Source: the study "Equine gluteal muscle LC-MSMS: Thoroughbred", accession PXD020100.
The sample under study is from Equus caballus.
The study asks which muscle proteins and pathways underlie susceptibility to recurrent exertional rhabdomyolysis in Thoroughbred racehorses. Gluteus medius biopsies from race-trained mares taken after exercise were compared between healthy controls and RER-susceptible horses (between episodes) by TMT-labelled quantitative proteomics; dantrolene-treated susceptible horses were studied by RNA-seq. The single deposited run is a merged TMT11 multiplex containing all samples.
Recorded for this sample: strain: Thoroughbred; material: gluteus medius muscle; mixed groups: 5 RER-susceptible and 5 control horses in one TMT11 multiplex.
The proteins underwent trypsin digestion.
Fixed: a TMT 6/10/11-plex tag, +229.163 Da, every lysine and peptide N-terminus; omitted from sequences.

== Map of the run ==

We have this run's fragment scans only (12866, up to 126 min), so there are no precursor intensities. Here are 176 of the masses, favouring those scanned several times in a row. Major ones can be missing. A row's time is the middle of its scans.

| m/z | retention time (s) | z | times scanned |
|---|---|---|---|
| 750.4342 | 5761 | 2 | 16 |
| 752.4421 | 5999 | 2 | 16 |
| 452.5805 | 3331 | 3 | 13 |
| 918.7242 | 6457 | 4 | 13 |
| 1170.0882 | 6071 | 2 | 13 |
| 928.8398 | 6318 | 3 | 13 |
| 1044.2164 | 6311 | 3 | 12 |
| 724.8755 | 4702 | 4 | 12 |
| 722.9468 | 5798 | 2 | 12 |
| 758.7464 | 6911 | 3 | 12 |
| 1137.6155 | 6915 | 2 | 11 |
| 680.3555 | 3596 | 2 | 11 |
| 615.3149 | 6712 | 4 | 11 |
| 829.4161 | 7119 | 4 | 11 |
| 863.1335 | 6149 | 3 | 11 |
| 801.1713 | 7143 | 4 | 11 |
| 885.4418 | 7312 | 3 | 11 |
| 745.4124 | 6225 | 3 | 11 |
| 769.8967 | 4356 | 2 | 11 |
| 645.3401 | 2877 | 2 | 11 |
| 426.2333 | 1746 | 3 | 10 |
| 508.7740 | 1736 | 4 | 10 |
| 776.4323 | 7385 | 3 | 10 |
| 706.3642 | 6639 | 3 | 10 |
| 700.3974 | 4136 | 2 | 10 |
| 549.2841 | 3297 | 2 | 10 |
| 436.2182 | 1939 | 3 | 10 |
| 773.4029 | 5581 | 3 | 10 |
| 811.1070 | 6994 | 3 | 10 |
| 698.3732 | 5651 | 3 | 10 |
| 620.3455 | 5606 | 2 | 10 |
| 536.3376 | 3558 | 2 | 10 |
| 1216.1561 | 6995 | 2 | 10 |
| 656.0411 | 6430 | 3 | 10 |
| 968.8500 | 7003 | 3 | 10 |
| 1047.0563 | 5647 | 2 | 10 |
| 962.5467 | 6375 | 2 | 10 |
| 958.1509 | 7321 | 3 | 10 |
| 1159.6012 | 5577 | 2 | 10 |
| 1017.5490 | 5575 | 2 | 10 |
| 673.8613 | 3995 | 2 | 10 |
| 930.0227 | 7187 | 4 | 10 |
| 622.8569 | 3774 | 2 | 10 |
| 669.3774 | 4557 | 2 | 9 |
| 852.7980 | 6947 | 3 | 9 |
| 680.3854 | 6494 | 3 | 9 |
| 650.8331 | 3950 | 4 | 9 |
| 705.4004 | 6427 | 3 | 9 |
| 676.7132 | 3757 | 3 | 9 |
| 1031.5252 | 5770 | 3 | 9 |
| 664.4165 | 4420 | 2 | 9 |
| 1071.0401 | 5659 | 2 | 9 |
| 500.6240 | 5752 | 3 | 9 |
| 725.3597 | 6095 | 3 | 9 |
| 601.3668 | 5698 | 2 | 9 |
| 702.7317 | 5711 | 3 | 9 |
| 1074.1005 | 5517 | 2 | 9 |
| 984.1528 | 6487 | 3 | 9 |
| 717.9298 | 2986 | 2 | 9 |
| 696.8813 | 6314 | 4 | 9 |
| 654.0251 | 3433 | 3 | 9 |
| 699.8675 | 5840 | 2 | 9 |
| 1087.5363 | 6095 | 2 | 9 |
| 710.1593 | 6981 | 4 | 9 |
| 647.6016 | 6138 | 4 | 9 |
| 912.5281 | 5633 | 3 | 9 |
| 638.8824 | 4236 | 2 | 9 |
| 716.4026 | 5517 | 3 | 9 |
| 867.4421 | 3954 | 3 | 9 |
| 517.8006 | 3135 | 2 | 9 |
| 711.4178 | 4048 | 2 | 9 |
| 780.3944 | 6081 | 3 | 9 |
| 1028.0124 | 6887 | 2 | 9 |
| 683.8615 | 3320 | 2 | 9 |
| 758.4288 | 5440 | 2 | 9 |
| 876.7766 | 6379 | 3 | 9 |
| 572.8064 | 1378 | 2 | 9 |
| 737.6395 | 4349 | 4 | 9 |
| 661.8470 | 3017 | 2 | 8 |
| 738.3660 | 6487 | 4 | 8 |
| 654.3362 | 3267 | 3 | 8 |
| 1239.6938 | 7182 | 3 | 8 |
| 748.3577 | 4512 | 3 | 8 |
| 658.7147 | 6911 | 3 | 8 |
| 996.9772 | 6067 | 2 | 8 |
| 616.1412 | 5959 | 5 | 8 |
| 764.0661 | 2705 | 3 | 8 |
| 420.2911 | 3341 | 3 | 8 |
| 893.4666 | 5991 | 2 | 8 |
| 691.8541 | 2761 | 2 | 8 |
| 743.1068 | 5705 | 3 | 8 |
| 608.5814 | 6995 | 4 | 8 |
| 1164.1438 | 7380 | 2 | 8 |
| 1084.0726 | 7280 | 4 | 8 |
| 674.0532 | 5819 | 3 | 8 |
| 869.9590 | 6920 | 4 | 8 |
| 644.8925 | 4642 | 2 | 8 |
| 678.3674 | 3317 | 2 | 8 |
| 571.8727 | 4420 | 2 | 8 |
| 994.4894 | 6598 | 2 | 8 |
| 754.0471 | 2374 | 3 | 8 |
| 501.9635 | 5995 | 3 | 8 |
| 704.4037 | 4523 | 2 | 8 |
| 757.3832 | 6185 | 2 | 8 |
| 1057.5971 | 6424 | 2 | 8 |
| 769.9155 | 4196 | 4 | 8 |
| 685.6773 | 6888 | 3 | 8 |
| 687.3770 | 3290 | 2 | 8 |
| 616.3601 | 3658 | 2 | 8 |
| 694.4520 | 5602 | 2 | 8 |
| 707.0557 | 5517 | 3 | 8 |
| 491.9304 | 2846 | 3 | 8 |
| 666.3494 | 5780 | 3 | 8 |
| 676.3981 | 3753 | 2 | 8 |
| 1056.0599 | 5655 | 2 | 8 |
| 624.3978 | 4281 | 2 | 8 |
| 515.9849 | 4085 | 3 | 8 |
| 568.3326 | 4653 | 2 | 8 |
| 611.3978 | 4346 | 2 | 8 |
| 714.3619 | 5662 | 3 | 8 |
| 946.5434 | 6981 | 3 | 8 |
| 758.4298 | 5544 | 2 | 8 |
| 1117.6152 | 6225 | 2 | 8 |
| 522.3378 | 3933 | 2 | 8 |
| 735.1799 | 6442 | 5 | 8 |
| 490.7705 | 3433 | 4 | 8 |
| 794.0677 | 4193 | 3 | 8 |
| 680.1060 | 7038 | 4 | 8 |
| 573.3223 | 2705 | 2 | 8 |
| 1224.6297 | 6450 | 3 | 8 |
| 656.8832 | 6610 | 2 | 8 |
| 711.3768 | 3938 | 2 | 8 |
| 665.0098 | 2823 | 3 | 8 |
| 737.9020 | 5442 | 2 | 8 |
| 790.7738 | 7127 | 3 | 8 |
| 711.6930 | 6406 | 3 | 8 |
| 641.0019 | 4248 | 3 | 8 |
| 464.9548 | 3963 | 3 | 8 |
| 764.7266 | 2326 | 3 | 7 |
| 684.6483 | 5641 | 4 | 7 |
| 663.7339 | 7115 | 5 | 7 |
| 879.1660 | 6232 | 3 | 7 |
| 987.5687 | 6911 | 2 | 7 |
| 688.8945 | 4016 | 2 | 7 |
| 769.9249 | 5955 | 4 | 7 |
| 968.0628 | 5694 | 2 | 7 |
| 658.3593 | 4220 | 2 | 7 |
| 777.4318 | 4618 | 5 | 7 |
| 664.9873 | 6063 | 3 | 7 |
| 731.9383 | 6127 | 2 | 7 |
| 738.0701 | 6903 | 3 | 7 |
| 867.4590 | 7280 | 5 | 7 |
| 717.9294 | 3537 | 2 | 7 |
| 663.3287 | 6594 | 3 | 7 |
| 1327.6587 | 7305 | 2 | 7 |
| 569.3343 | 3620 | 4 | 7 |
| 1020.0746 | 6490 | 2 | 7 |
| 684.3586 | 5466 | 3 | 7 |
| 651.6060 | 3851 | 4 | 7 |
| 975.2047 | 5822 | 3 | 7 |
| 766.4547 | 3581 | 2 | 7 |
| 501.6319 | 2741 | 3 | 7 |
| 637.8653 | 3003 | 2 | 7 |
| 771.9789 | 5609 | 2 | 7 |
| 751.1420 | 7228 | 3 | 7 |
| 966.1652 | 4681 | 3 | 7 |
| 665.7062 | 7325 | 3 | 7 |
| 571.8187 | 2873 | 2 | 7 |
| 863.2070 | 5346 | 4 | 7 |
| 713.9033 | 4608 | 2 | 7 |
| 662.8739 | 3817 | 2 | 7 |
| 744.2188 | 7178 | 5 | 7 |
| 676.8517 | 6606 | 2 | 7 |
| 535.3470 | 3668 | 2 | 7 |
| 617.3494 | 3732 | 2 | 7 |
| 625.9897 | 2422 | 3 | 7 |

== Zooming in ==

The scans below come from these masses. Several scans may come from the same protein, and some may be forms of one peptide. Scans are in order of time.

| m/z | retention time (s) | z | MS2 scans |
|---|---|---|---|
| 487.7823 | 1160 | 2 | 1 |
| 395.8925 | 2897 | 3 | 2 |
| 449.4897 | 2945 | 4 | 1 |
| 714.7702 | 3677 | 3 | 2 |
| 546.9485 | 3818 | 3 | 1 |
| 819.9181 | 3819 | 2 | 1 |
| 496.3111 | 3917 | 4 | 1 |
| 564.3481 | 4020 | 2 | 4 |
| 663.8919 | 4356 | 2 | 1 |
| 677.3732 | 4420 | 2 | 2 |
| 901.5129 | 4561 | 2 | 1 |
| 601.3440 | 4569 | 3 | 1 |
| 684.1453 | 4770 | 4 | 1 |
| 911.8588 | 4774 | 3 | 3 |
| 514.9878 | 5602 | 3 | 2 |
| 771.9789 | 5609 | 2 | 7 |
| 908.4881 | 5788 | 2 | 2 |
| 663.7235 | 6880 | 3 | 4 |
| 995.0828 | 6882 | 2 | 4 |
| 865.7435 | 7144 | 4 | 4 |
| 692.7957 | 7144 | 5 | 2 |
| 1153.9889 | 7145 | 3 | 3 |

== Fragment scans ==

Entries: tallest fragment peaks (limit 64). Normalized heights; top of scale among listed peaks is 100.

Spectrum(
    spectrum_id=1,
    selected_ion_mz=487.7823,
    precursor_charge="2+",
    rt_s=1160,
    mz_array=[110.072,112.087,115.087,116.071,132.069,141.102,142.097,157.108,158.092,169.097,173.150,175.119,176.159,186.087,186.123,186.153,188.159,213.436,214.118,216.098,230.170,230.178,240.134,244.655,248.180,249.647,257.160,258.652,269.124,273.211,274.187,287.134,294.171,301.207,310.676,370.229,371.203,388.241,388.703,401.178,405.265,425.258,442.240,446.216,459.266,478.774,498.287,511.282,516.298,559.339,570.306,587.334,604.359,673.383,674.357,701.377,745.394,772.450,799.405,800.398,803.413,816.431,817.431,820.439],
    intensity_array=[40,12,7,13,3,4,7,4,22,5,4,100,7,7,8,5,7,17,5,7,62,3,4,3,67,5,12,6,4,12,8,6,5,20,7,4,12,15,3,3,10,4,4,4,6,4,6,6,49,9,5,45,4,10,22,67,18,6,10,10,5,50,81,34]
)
Top hit: ASQANVR
Posterior probability: 0.99
Competing matches: none
Fragment assignments:
175.119	y1
701.377	b5
230.170	cleaved tag
516.298	b3
587.334	b4
158.092	y1-17
674.357	y6
301.207	b1
388.241	b2
112.087	immonium R-17
273.211	a1
371.203	y3-17
257.160	y2-17
673.383	a5
559.339	a4
274.187	y2
186.123	int NV-28
216.098	int SQ
186.087	int AN
459.266	y4
498.287	b3-18
287.134	int SQA
214.118	int NV
570.306	b4-17
478.774	precursor-18(2+)
269.124	int SQA-18
370.229	b2-18
157.108	y1-18
442.240	y4-17
401.178	int SQAN

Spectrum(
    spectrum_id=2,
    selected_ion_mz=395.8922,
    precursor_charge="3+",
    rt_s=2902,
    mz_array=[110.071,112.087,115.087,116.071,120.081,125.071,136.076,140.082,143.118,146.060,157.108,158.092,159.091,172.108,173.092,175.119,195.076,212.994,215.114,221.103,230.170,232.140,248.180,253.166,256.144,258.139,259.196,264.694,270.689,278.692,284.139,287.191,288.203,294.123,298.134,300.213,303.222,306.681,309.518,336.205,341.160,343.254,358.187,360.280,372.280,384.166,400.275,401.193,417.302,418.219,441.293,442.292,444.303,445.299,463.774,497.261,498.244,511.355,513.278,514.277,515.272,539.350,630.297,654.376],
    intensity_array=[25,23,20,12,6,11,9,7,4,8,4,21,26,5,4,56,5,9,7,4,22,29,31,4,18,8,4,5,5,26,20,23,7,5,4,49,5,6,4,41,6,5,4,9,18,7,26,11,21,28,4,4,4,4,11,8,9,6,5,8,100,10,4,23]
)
Top hit: GLRDPWGR
Posterior probability: 0.99
Competing matches: none
Fragment assignments:
515.272	y4
175.119	y1
336.205	b4(2+)
232.140	y2
418.219	y3
278.692	b3(2+)
159.091	immonium W
400.275	b2
112.087	immonium R-17
654.376	b4-17
287.191	b1
230.170	cleaved tag
158.092	y1-17
284.139	int PW
256.144	int PW-28
372.280	a2
401.193	y3-17
539.350	b3-17
498.244	y4-17
258.139	y4(2+)
497.261	y4-18
215.114	y2-17
341.160	int PWG
259.196	a1
157.108	y1-18
630.297	y5

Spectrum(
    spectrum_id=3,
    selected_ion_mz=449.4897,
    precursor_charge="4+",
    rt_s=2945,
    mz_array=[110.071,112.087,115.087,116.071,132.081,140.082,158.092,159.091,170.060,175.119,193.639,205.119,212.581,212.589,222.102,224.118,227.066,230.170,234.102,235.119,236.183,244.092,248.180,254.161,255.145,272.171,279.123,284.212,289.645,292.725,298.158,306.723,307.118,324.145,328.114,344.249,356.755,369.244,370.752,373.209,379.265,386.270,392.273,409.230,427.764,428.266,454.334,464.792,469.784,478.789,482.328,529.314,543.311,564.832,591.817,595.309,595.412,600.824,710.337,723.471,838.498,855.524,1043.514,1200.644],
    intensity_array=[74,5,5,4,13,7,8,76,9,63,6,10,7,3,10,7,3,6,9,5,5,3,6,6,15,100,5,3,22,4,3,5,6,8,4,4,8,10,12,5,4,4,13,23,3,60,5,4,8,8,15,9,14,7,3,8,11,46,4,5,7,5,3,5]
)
Top hit: RLIQDTEDWHPR
Posterior probability: 0.99
Competing matches: none
Fragment assignments:
272.171	y2
159.091	immonium W
110.071	immonium H
175.119	y1
428.266	b5(2+)
600.824	b8(2+)
409.230	y3
289.645	y4-17(2+)
255.145	y2-17
482.328	b2-17
543.311	b7(2+)
370.752	b4(2+)
595.412	b3-17
205.119	y3(2+)
324.145	int WH
158.092	y1-17
595.309	y4
478.789	b6(2+)
469.784	b6-18(2+)
838.498	b5-17
254.161	y2-18
193.639	b1(2+)
230.170	cleaved tag
1200.644	b8
855.524	b5
112.087	immonium R-17
235.119	int HP
723.471	b4-17
306.723	b3(2+)
386.270	b1
710.337	y5
298.158	y4(2+)
591.817	b8-18(2+)
244.092	int QD

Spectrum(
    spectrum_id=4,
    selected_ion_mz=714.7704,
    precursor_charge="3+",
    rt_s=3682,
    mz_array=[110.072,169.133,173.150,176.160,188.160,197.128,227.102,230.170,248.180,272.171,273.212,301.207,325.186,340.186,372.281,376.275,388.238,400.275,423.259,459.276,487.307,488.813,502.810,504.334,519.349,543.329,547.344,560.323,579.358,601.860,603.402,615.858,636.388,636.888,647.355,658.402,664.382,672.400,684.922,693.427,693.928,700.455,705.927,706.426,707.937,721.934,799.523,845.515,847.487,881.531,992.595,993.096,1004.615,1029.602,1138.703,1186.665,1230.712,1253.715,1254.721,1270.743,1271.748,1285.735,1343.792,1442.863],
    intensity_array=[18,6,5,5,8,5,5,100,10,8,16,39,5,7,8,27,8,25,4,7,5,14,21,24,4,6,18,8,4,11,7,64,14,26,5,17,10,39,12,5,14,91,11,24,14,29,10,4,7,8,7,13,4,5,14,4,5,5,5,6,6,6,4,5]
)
Top hit: ASATSKPELVPVQK
Posterior probability: 0.99
Competing matches: none
Fragment assignments:
230.170	cleaved tag
700.455	y4
615.858	b8(2+)
301.207	b1
672.400	b9(2+)
721.934	b10(2+)
376.275	y1
504.334	y2
502.810	b6(2+)
273.212	a1
1138.703	y8
799.523	y5
560.323	b4
388.238	b2
459.276	b3
603.402	y3
340.186	int PEL
169.133	int VP-28
647.355	b5
227.102	int PE
1230.712	b8
487.307	y2-17
325.186	int PVQ
197.128	int VP
1442.863	b10
1004.615	b6
1343.792	b9

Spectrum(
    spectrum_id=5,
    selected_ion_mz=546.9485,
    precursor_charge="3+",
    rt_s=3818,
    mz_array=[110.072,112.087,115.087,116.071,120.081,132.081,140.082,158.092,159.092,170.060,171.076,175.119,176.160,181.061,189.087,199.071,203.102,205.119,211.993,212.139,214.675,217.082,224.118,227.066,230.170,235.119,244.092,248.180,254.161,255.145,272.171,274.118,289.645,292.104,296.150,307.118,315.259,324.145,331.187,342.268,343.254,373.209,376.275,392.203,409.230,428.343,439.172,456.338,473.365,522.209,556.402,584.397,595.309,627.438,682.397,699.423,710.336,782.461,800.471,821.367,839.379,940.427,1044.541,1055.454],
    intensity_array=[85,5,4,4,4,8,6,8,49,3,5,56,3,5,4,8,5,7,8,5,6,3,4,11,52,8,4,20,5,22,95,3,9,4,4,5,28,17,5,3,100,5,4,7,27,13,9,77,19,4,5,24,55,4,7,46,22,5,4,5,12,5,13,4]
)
Relative to scan 3, this peptide measures about 156.11 Da lighter. The peaks in common include that scan's y1, y2, y3, y3(2+), y4 and y5. Shifted by that mass: scan 3's b5 to 699.423 (b4 here), b8 to 1044.541 (b7 here).
Top hit: LIQDTEDWHPR
Posterior probability: 0.99
Competing matches: none
Fragment assignments:
343.254	b1
272.171	y2
110.072	immonium H
456.338	b2
175.119	y1
595.309	y4
230.170	cleaved tag
159.092	immonium W
699.423	b4
315.259	a1
409.230	y3
584.397	b3
710.336	y5
255.145	y2-17
324.145	int WH
428.343	a2
1044.541	b7
839.379	y6
289.645	y4-17(2+)
439.172	int DWH
158.092	y1-17
199.071	int DT-18
235.119	int HP
205.119	y3(2+)
682.397	b4-17
392.203	y3-17
112.087	immonium R-17
782.461	b5-18
556.402	a3
940.427	y7
821.367	y6-18
254.161	y2-18
296.150	int WH-28
244.092	int QD
189.087	int DT-28
800.471	b5
1055.454	y8
217.082	int DT

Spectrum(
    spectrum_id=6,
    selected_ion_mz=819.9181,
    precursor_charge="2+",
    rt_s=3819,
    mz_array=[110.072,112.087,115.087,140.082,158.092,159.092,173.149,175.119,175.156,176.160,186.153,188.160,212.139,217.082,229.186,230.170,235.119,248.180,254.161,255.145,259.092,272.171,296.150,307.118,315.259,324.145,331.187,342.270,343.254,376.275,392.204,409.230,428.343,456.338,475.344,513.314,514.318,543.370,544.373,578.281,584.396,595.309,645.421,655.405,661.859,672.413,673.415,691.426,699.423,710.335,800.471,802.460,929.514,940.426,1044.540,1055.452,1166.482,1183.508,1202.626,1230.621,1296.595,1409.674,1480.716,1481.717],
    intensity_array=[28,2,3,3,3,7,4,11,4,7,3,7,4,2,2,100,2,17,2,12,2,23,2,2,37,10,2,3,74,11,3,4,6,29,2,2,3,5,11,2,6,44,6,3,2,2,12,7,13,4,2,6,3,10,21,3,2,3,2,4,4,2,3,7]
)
The same neutral mass as scan 5, at another charge and at about the same time. The peaks in common include that scan's b7, y1, y2, y3, y4, y5, y7 and y8.
Top hit: LIQDTEDWHPR
Posterior probability: 0.99
Competing matches: none
Fragment assignments:
230.170	cleaved tag
343.254	b1
595.309	y4
315.259	a1
456.338	b2
110.072	immonium H
272.171	y2
1044.540	b7
699.423	b4
255.145	y2-17
175.119	y1
940.426	y7
324.145	int WH
159.092	immonium W
428.343	a2
584.396	b3
409.230	y3
710.335	y5
1296.595	y10
1230.621	b8
158.092	y1-17
929.514	b6
1183.508	y9
1055.452	y8
392.204	y3-17
235.119	int HP
800.471	b5
1202.626	a8
254.161	y2-18
112.087	immonium R-17
217.082	int DT
296.150	int WH-28
578.281	y4-17
1166.482	y9-17

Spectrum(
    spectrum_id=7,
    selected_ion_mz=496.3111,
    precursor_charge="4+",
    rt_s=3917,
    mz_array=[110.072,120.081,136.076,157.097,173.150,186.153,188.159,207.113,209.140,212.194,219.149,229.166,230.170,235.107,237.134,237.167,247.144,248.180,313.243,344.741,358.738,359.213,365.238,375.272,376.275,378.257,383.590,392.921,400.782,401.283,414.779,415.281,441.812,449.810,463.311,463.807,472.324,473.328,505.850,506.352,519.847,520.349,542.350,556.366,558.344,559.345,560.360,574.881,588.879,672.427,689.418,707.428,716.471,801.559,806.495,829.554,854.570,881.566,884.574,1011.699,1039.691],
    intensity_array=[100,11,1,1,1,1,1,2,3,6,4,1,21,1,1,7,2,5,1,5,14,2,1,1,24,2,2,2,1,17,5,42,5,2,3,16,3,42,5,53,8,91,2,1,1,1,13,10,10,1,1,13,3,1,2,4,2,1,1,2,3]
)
Top hit: EKIPLHVFSPK
Posterior probability: 0.99
Competing matches: none
Fragment assignments:
110.072	immonium H
520.349	b5(2+)
473.328	y2
415.281	b3(2+)
376.275	y1
230.170	cleaved tag
463.807	b4(2+)
358.738	b2(2+)
560.360	y3
707.428	y4
120.081	immonium F
588.879	b6(2+)
237.167	y2(2+)
829.554	b3
219.149	int VF-28
1039.691	b5
716.471	b2
209.140	int HV-28
392.921	b6(3+)
542.350	y3-18
359.213	b1
806.495	y5
1011.699	a5
207.113	int FS-28
247.144	int VF
235.107	int FS
237.134	int HV
801.559	a3
689.418	y4-18

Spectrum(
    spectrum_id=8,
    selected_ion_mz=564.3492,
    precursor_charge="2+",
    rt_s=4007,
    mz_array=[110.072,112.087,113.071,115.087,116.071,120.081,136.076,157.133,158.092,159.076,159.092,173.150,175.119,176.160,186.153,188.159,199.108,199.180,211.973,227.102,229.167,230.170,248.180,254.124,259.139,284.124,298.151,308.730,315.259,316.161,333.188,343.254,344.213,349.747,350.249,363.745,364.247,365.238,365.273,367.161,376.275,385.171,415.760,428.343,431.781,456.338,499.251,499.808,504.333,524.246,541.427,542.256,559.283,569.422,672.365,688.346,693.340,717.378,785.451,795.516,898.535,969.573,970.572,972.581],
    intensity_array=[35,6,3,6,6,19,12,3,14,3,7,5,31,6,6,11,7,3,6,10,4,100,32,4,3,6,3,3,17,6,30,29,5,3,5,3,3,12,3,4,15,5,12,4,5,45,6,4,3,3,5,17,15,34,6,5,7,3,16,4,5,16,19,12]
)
Top hit: ILIPEGTR
Posterior probability: 0.99
Competing matches: none
Fragment assignments:
230.170	cleaved tag
456.338	b2
569.422	b3
175.119	y1
333.188	y3
343.254	b1
315.259	a1
542.256	y5-17
785.451	y7
559.283	y5
158.092	y1-17
284.124	int PEG
316.161	y3-17
112.087	immonium R-17
672.365	y6
541.427	a3
385.171	int PEGT
795.516	b5
428.343	a2
259.139	y2-17

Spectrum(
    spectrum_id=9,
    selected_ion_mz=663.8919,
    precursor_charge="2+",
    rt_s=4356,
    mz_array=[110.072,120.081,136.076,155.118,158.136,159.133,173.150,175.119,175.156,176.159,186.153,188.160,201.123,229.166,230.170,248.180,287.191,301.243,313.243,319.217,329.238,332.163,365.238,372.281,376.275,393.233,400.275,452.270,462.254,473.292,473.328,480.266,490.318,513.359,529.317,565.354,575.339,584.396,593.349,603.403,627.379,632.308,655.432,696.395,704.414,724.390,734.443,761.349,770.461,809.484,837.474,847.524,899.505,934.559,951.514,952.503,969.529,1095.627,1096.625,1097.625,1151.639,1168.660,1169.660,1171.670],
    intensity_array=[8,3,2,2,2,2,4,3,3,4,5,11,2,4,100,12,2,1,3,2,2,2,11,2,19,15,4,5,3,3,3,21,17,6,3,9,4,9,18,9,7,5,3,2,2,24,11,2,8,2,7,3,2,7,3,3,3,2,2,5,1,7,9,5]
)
Top hit: YSIMINK
Posterior probability: 0.50
Competing matches: YSIMLNK (0.50)
Mass alone cannot separate the I and L versions.
Fragment assignments (first sequence):
230.170	cleaved tag
724.390	b4
480.266	b2
376.275	y1
593.349	b3
490.318	y2
393.233	b1
365.238	a1
734.443	y4
603.403	y3
565.354	a3
934.559	y6
837.474	b5
452.270	a2
575.339	b3-18
951.514	b6
473.292	y2-17
462.254	b2-18
847.524	y5
136.076	immonium Y
201.123	int SI
696.395	a4
809.484	a5
332.163	int SIM

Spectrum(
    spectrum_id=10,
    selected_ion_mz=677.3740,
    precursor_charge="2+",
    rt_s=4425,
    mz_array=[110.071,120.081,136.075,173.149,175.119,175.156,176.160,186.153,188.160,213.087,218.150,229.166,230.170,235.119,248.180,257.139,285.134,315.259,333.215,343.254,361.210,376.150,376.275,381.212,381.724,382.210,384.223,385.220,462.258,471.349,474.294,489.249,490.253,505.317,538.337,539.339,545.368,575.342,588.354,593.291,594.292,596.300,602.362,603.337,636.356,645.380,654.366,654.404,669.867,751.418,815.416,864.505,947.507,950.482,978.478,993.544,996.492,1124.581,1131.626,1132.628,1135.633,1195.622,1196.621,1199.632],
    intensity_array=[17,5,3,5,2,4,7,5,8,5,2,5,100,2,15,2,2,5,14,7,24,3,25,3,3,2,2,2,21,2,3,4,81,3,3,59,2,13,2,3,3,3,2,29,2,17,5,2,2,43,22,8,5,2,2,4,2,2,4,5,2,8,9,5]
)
Top hit: MELPDYK
Posterior probability: 0.99
Competing matches: none
Fragment assignments:
230.170	cleaved tag
490.253	b2
539.339	y2
751.418	y4
603.337	b3
376.275	y1
361.210	b1
815.416	b5
462.258	a2
333.215	a1
575.342	a3
864.505	y5
213.087	int PD
654.366	y3
993.544	y6
136.075	immonium Y
376.150	int PDY
636.356	y3-18
950.482	a6
978.478	b6

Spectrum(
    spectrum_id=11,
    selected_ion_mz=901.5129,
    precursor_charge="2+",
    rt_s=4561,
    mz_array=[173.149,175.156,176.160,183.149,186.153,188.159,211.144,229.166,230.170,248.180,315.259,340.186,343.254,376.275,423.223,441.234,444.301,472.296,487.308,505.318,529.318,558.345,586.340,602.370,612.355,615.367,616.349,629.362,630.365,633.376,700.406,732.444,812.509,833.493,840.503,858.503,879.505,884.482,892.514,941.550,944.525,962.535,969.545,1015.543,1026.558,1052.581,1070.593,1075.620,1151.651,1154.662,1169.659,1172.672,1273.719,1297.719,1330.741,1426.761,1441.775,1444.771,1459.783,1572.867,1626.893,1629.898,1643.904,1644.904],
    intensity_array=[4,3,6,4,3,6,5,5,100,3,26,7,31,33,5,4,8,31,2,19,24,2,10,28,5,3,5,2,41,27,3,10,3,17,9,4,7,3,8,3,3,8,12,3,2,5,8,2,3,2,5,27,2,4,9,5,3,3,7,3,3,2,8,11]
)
Top hit: IEGTPLETVQEK
Posterior probability: 0.99
Competing matches: none
Fragment assignments:
230.170	cleaved tag
630.365	b4
376.275	y1
472.296	b2
343.254	b1
602.370	a4
1172.672	y8
633.376	y3
315.259	a1
529.318	b3
505.318	y2
833.493	y5
969.545	b7
732.444	y4
1330.741	y10
840.503	b6
962.535	y6
1070.593	b8
892.514	precursor-18(2+)
444.301	a2
340.186	int PLE
1459.783	y11
1426.761	b11
1052.581	b8-18
616.349	y3-17
612.355	b4-18
1169.659	b9
211.144	int PL
183.149	int PL-28
441.234	int TPLE
1297.719	b10
812.509	a6
944.525	y6-18
1151.651	b9-18
615.367	y3-18
941.550	a7
1441.775	y11-18
1273.719	y9
1075.620	y7
1154.662	y8-18
487.308	y2-18

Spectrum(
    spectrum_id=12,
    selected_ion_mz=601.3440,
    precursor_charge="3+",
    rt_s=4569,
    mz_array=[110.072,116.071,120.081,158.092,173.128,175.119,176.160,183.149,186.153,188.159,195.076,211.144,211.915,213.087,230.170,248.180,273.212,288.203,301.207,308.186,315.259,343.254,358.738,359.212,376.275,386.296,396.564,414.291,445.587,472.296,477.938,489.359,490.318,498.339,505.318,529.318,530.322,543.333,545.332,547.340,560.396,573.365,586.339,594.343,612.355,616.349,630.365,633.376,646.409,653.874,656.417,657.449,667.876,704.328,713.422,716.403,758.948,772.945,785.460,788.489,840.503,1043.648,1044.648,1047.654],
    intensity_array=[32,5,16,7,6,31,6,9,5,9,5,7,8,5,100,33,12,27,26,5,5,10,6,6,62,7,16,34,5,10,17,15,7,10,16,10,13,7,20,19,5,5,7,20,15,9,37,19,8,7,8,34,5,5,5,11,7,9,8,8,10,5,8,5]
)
Same neutral mass as scan 11, in a different charge state and at about the same time. Recurring here: scan 11's b1, b2, b3, b4, b6, y1, y2 and y3.
Top hit: IEGTPLETVQEK
Posterior probability: 0.99
Competing matches: none
Fragment assignments:
230.170	cleaved tag
376.275	y1
630.365	b4
633.376	y3
505.318	y2
612.355	b4-18
343.254	b1
472.296	b2
840.503	b6
529.318	b3
616.349	y3-17
315.259	a1
308.186	y3-18(2+)
Another precursor seems to contribute: ALMPALK (2+), giving b2 414.291, y2 489.359, b3 545.332, y3 560.396, y4 657.449, b5 713.422, y5 788.489

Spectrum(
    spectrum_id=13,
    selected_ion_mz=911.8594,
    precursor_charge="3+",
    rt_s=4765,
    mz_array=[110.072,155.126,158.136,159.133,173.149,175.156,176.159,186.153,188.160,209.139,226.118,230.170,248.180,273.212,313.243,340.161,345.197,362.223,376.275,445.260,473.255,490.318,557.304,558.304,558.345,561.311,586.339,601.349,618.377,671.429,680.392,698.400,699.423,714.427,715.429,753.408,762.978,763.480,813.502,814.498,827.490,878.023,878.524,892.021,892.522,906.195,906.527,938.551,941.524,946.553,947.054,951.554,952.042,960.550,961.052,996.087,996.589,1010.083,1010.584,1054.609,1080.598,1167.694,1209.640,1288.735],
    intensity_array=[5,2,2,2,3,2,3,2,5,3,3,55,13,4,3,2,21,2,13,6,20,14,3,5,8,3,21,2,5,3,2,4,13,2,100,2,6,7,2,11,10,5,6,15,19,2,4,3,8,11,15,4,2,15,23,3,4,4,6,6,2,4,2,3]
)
Top hit: DQLIQNLLKEEHVPQNK
Posterior probability: 0.99
Competing matches: none
Fragment assignments:
715.429	y4
230.170	cleaved tag
961.052	b12(2+) iso1
345.197	b1
586.339	b3
473.255	b2
892.522	b11(2+) iso1
892.021	b11(2+)
960.550	b12(2+)
490.318	y2
699.423	b4
376.275	y1
814.498	y5
558.345	a3
941.524	b6
763.480	b9(2+) iso1
1010.584	b13(2+) iso1
762.978	b9(2+)
445.260	a2
1054.609	b7
618.377	y3
110.072	immonium H
951.554	y6
1010.083	b13(2+)
906.527	precursor-17(3+) iso1
1167.694	b8
698.400	y4-17
226.118	int PQ
671.429	a4
601.349	y3-17
952.042	b12-17(2+)
340.161	int PQN
906.195	precursor-17(3+)
1209.640	y8
753.408	int KEEH
1080.598	y7

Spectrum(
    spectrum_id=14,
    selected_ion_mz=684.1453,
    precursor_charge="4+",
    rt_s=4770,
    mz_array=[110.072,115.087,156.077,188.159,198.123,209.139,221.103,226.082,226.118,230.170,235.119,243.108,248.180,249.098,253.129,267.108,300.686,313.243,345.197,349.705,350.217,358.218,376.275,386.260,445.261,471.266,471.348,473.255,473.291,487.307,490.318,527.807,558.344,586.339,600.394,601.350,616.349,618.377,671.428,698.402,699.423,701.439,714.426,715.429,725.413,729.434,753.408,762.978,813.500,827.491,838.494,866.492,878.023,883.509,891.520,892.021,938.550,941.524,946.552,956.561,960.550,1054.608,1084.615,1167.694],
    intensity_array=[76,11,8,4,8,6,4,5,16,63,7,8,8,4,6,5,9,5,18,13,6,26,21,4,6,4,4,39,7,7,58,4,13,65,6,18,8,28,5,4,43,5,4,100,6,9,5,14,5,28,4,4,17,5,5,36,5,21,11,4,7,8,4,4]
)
The same neutral mass as scan 13, in a different charge state and at about the same time. Recurring here: scan 13's b8, b9(2+), b11(2+), b12(2+), y1, y2, y3 and y4.
Top hit: DQLIQNLLKEEHVPQNK
Posterior probability: 0.99
Competing matches: none
Fragment assignments:
715.429	y4
110.072	immonium H
586.339	b3
230.170	cleaved tag
490.318	y2
699.423	b4
473.255	b2
892.021	b11(2+)
618.377	y3
358.218	y4(2+)
376.275	y1
941.524	b6
345.197	b1
601.350	y3-17
226.118	int PQ
762.978	b9(2+)
558.344	a3
349.705	y4-17(2+)
729.434	int LKEE
1054.608	b7
198.123	int PQ-28
243.108	int QN
616.349	int KEE
960.550	b12(2+)
487.307	int KE
473.291	y2-17
445.261	a2
600.394	int LKE
671.428	a4
883.509	b11-17(2+)
753.408	int KEEH
267.108	int EH
471.348	int LK
249.098	int EH-18
1167.694	b8
698.402	y4-17

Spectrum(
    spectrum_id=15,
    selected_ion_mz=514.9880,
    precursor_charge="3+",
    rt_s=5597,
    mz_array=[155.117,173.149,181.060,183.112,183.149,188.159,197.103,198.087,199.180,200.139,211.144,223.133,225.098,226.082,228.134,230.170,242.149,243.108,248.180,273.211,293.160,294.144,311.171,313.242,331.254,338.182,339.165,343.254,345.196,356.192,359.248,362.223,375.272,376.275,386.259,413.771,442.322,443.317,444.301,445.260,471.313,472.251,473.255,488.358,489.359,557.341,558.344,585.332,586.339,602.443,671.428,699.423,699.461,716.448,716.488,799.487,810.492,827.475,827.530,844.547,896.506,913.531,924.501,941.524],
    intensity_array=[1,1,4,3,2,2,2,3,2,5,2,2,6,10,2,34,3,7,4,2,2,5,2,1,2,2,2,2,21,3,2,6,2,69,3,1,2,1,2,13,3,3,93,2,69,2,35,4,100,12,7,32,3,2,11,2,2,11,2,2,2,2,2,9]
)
Against scan 14, the neutral mass is about 1190.61 Da lighter. Shared peaks include scan 14's b1, b2, b3, b4, b6 and y1.
Top hit: DQLIQNLLK
Posterior probability: 0.99
Competing matches: none
Fragment assignments:
586.339	b3
473.255	b2
489.359	y2
376.275	y1
558.344	a3
230.170	cleaved tag
699.423	b4
345.196	b1
445.260	a2
602.443	y3
716.488	y4
827.475	b5
941.524	b6
243.108	int QN
671.428	a4
200.139	int NL-28
242.149	int QL
356.192	int IQN
699.461	y4-17
228.134	int NL
844.547	y5
913.531	a6
359.248	y1-17
799.487	a5
924.501	b6-17

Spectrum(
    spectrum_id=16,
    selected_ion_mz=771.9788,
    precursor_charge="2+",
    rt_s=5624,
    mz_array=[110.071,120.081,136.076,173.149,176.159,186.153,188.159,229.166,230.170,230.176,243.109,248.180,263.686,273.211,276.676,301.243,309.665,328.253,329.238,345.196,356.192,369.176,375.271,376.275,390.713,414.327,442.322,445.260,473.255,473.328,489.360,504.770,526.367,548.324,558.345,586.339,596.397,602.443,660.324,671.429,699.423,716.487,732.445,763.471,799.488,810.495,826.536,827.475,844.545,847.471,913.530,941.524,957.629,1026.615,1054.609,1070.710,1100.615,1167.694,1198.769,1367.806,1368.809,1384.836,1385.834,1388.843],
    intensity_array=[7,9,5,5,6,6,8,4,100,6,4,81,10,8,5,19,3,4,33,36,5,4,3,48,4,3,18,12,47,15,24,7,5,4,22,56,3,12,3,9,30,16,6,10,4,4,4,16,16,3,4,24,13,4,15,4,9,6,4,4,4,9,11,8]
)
Same neutral mass as scan 15, at another charge and at about the same time. Shared peaks include that scan's b4, b5, b6, y1, y2, y3, y4 and y5.
Top hit: DQLIQNLLK
Posterior probability: 0.99
Competing matches: none
Fragment assignments:
230.170	cleaved tag
586.339	b3
376.275	y1
473.255	b2
345.196	b1
699.423	b4
941.524	b6
489.360	y2
558.345	a3
716.487	y4
844.545	y5
827.475	b5
1054.609	b7
957.629	y6
602.443	y3
445.260	a2
763.471	precursor-17(2+)
671.429	a4
1167.694	b8
356.192	int IQN
1070.710	y7
1198.769	y8
1026.615	a7
243.109	int QN
799.488	a5
913.530	a6

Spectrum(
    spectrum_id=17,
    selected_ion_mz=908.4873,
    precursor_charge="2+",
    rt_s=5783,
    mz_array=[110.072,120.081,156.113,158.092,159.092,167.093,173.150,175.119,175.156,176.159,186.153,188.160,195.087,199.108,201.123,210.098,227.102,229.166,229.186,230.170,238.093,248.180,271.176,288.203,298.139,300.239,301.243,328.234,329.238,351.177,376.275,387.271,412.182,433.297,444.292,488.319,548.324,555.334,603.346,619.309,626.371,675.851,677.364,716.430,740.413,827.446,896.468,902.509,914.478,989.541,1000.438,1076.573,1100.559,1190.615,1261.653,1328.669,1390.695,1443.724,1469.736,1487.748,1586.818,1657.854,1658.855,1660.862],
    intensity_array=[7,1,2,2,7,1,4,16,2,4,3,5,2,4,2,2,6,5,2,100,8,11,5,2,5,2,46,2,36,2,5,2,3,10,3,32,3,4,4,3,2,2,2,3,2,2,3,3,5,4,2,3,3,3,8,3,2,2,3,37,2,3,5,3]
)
Top hit: VPEANSSWLDTVIR
Posterior probability: 0.99
Competing matches: none
Fragment assignments:
230.170	cleaved tag
301.243	a1
1487.748	y13
329.238	b1
488.319	y4
175.119	y1
1261.653	y11
159.092	immonium W
227.102	int PE
271.176	y2-17
914.478	b7
298.139	int PEA
199.108	int PE-28
555.334	b3
989.541	y8
603.346	y5
1076.573	y9
1190.615	y10
902.509	y7
896.468	b7-18
1328.669	b10
1469.736	y13-18
716.430	y6
412.182	int PEAN
1100.559	b8
1390.695	y12
158.092	y1-17
201.123	int TV
288.203	y2
740.413	b5
626.371	b4
387.271	y3
827.446	b6

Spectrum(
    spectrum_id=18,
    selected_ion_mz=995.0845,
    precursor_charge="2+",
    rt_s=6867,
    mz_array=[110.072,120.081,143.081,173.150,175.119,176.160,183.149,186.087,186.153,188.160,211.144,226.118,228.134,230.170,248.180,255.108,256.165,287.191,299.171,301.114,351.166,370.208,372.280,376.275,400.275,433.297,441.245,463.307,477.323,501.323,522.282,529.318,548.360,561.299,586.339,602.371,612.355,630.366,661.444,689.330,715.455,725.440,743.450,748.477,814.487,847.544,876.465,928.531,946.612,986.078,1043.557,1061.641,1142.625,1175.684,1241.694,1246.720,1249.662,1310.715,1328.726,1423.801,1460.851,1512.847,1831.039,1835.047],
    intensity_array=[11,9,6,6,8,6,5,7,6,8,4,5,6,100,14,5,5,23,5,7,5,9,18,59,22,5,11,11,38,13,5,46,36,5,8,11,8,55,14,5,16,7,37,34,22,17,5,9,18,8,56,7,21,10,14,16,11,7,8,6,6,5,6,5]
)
Top hit: GLETIANDVVSLATK
Posterior probability: 0.99
Competing matches: none
Fragment assignments:
230.170	cleaved tag
376.275	y1
1043.557	b8
630.366	b4
529.318	b3
477.323	y2
743.450	b5
548.360	y3
748.477	y5
287.191	b1
814.487	b6
400.275	b2
1142.625	b9
946.612	y7
372.280	a2
847.544	y6
1246.720	y10
715.455	a5
661.444	y4
1241.694	b10
501.323	a3
602.371	a4
1175.684	y9
928.531	b7
612.355	b4-18
1328.726	b11
986.078	precursor-18(2+)
301.114	int AND
1310.715	b11-18
186.087	int AN
1061.641	y8
725.440	b5-18
1460.851	y12
1423.801	b12-18
1512.847	b13
299.171	int IAN

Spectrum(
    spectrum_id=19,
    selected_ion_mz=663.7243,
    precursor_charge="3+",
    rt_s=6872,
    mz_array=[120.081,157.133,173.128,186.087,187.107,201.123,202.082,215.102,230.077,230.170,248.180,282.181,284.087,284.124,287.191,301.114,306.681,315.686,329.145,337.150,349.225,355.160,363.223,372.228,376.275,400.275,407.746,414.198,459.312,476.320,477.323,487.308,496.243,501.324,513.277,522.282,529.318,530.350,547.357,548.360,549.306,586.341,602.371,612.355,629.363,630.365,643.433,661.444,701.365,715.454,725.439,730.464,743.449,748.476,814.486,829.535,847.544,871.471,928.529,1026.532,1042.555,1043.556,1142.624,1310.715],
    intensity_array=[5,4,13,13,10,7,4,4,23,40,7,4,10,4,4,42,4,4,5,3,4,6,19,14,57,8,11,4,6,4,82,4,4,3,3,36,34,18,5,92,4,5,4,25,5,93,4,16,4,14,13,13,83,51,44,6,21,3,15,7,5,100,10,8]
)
The same neutral mass as scan 18, in a different charge state and at about the same time. Shared peaks include scan 18's b8, b9, y1, y2, y3, y4, y5 and y6.
Top hit: GLETIANDVVSLATK
Posterior probability: 0.99
Competing matches: none
Fragment assignments:
1043.556	b8
630.365	b4
548.360	y3
743.449	b5
477.323	y2
376.275	y1
748.476	y5
814.486	b6
301.114	int AND
230.170	cleaved tag
529.318	b3
612.355	b4-18
230.077	int ND
847.544	y6
530.350	y3-18
661.444	y4
928.529	b7
715.454	a5
173.128	int SL-28
725.439	b5-18
730.464	y5-18
186.087	int AN
187.107	int VS
1142.624	b9
400.275	b2
1310.715	b11-18
1026.532	b8-17
201.123	int SL
829.535	y6-18
459.312	y2-18
329.145	int NDV
602.371	a4
215.102	int DV
414.198	int IAND
287.191	b1
202.082	int ND-28
643.433	y4-18
501.324	a3

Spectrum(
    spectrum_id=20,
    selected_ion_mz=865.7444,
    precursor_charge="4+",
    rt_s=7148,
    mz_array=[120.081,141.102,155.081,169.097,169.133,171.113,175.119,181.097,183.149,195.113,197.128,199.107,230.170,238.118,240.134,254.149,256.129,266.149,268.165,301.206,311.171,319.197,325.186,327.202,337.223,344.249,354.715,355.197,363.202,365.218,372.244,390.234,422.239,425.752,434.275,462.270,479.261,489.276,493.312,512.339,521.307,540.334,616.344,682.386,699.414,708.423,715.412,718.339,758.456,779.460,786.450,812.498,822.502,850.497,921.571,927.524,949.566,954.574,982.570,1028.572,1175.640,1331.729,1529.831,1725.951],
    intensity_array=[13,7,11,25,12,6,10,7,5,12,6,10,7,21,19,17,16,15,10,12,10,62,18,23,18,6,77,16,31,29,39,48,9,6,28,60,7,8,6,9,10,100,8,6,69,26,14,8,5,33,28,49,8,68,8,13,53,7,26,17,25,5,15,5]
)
Top hit: AAPAPAAAVPPPAVPGVAPVPTGVFTDIPISNIR
Posterior probability: 0.99
Competing matches: none
Fragment assignments:
540.334	b4
699.414	y6
850.497	b8
462.270	int PPPAV
949.566	b9
812.498	y7
372.244	b2
779.460	b7
363.202	int PPPA
365.218	int AVPP
708.423	b6
169.097	int AP
1175.640	y10
238.118	int PTG-18
240.134	int APA
325.186	int AVPG
1028.572	y9
254.149	int VPG
256.129	int PTG
355.197	int VPTG
1529.831	y14
266.149	int PAP
927.524	y8
120.081	immonium F
195.113	int PP
301.206	b1
169.133	int VP-28
155.081	int PG
521.307	int PAVPGV
175.119	y1
311.171	int APAA
199.107	int PT
268.165	int AVP
422.239	int PAVPG
512.339	a4
921.571	a9
822.502	a8
489.276	y4
141.102	int AP-28
181.097	int PT-18
479.261	int PAPAAA
230.170	cleaved tag
171.113	int AV
344.249	a2
682.386	y6-17
197.128	int VP
1331.729	y12
1725.951	y16

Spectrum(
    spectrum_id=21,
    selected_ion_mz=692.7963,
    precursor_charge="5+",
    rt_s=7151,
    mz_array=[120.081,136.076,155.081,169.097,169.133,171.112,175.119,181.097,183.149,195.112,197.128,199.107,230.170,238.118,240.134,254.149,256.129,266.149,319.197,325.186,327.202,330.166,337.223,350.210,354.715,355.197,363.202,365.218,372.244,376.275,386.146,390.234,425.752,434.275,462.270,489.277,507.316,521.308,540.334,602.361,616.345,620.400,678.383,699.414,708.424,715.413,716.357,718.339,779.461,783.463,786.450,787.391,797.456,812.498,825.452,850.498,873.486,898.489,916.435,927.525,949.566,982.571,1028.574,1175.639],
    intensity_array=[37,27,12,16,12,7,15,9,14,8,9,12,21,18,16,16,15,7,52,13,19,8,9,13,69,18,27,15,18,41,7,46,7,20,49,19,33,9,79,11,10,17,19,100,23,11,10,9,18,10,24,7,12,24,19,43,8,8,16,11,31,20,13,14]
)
The same neutral mass as scan 20, in a different charge state and at about the same time. Shared peaks include scan 20's b9, y1, y4, y6, y7, y8, y9 and y10.
Top hit: AAPAPAAAVPPPAVPGVAPVPTGVFTDIPISNIR
Posterior probability: 0.90
Competing matches: none
Fragment assignments:
699.414	y6
540.334	b4
462.270	int PPPAV
850.498	b8
120.081	immonium F
949.566	b9
363.202	int PPPA
812.498	y7
708.424	b6
230.170	cleaved tag
489.277	y4
779.461	b7
355.197	int VPTG
238.118	int PTG-18
372.244	b2
240.134	int APA
254.149	int VPG
175.119	y1
365.218	int AVPP
256.129	int PTG
1175.639	y10
1028.574	y9
350.210	y6(2+)
325.186	int AVPG
602.361	y5
927.525	y8
521.308	int PAVPGV
330.166	int TDI
266.149	int PAP

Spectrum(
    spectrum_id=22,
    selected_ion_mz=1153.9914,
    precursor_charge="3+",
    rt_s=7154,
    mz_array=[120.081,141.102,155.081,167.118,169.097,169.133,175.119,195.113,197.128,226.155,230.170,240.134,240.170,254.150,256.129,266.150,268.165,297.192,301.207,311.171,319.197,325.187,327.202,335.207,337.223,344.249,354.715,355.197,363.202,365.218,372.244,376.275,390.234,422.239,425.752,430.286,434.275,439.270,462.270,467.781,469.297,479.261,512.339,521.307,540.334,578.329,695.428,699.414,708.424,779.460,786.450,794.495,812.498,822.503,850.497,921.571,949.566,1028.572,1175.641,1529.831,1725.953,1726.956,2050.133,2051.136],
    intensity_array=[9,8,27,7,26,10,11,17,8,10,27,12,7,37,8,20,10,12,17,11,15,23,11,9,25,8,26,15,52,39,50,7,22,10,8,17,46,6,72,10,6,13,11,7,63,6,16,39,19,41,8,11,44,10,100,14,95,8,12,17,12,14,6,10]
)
The same neutral mass as scan 20, at another charge and at about the same time. Recurring here: scan 20's b9, y1, y6, y7, y9, y10, y14 and y16.
Top hit: AAPAPAAAVPPPAVPGVAPVPTGVFTDIPISNIR
Posterior probability: 0.90
Competing matches: none
Fragment assignments:
850.497	b8
949.566	b9
462.270	int PPPAV
540.334	b4
363.202	int PPPA
372.244	b2
812.498	y7
779.460	b7
365.218	int AVPP
699.414	y6
254.150	int VPG
230.170	cleaved tag
155.081	int PG
169.097	int AP
325.187	int AVPG
266.150	int PAP
708.424	b6
195.113	int PP
301.207	b1
1529.831	y14
355.197	int VPTG
921.571	a9
1726.956	y16 iso1
479.261	int PAPAAA
240.134	int APA
1725.953	y16
1175.641	y10
175.119	y1
512.339	a4
311.171	int APAA
794.495	y7-18
822.503	a8
169.133	int VP-28
422.239	int PAVPG
268.165	int AVP
2051.136	y20 iso1
120.081	immonium F
1028.572	y9
256.129	int PTG
344.249	a2
141.102	int AP-28
197.128	int VP
521.307	int PAVPGV
167.118	int PP-28
2050.133	y20
469.297	b3

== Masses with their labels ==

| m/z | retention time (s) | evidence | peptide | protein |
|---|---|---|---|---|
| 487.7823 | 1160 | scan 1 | ASQANVR | PDLIM5 |
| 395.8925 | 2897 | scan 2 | GLRDPWGR | NDUFB3 |
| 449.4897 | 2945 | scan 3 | RLIQDTEDWHPR | PDLIM5 |
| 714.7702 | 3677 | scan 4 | ASATSKPELVPVQK | PDLIM5 |
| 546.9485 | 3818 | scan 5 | LIQDTEDWHPR | PDLIM5 |
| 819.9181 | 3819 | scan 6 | LIQDTEDWHPR | PDLIM5 |
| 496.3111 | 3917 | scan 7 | EKIPLHVFSPK | PDLIM5 |
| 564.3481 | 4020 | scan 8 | ILIPEGTR | DLAT |
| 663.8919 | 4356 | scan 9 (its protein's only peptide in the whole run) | YSIMINK (I or L uncertain) | NDUFA3 (rests on one peptide) |
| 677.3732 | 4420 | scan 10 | MELPDYK | NDUFB3 |
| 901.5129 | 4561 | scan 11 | IEGTPLETVQEK | NDUFB3 |
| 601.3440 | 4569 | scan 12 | IEGTPLETVQEK | NDUFB3 |
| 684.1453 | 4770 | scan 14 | DQLIQNLLKEEHVPQNK | LDHA |
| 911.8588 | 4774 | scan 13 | DQLIQNLLKEEHVPQNK | LDHA |
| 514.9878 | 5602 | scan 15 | DQLIQNLLK | LDHA |
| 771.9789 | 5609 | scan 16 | DQLIQNLLK | LDHA |
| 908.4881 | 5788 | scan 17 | VPEANSSWLDTVIR | DLAT |
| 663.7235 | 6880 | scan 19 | GLETIANDVVSLATK | DLAT |
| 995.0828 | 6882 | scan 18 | GLETIANDVVSLATK | DLAT |
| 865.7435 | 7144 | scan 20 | AAPAPAAAVPPPAVPGVAPVPTGVFTDIPISNIR | DLAT |
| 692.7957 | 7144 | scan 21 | AAPAPAAAVPPPAVPGVAPVPTGVFTDIPISNIR | DLAT |
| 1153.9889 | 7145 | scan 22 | AAPAPAAAVPPPAVPGVAPVPTGVFTDIPISNIR | DLAT |

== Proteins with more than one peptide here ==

- Scans 1, 3, 4, 5, 6 and 7: 5 peptides of PDZ and LIM domain 5 (PDLIM5, A0A5F5PRT5). These scans cover residues 39-45, 84-97, 165-176 and 210-220 of its 239 residues.
- Scans 2, 10, 11 and 12: 3 peptides of NADH dehydrogenase [ubiquinone] 1 beta subcomplex subunit 3 (NDUFB3, F6UVC1). These scans cover residues 43-49, 53-64 and 69-76 of its 127 residues.
- Scans 8, 17, 18, 19, 20, 21 and 22: 4 peptides of Acetyltransferase component of pyruvate dehydrogenase complex (DLAT, A0A9L0TBB9). These scans cover residues 275-282, 412-445, 507-520 and 549-563 of its 663 residues.
- Scans 13, 14, 15 and 16: 2 peptides of L-lactate dehydrogenase (LDHA, A0A9L0S7B8). These scans cover residues 100-116 of its 426 residues.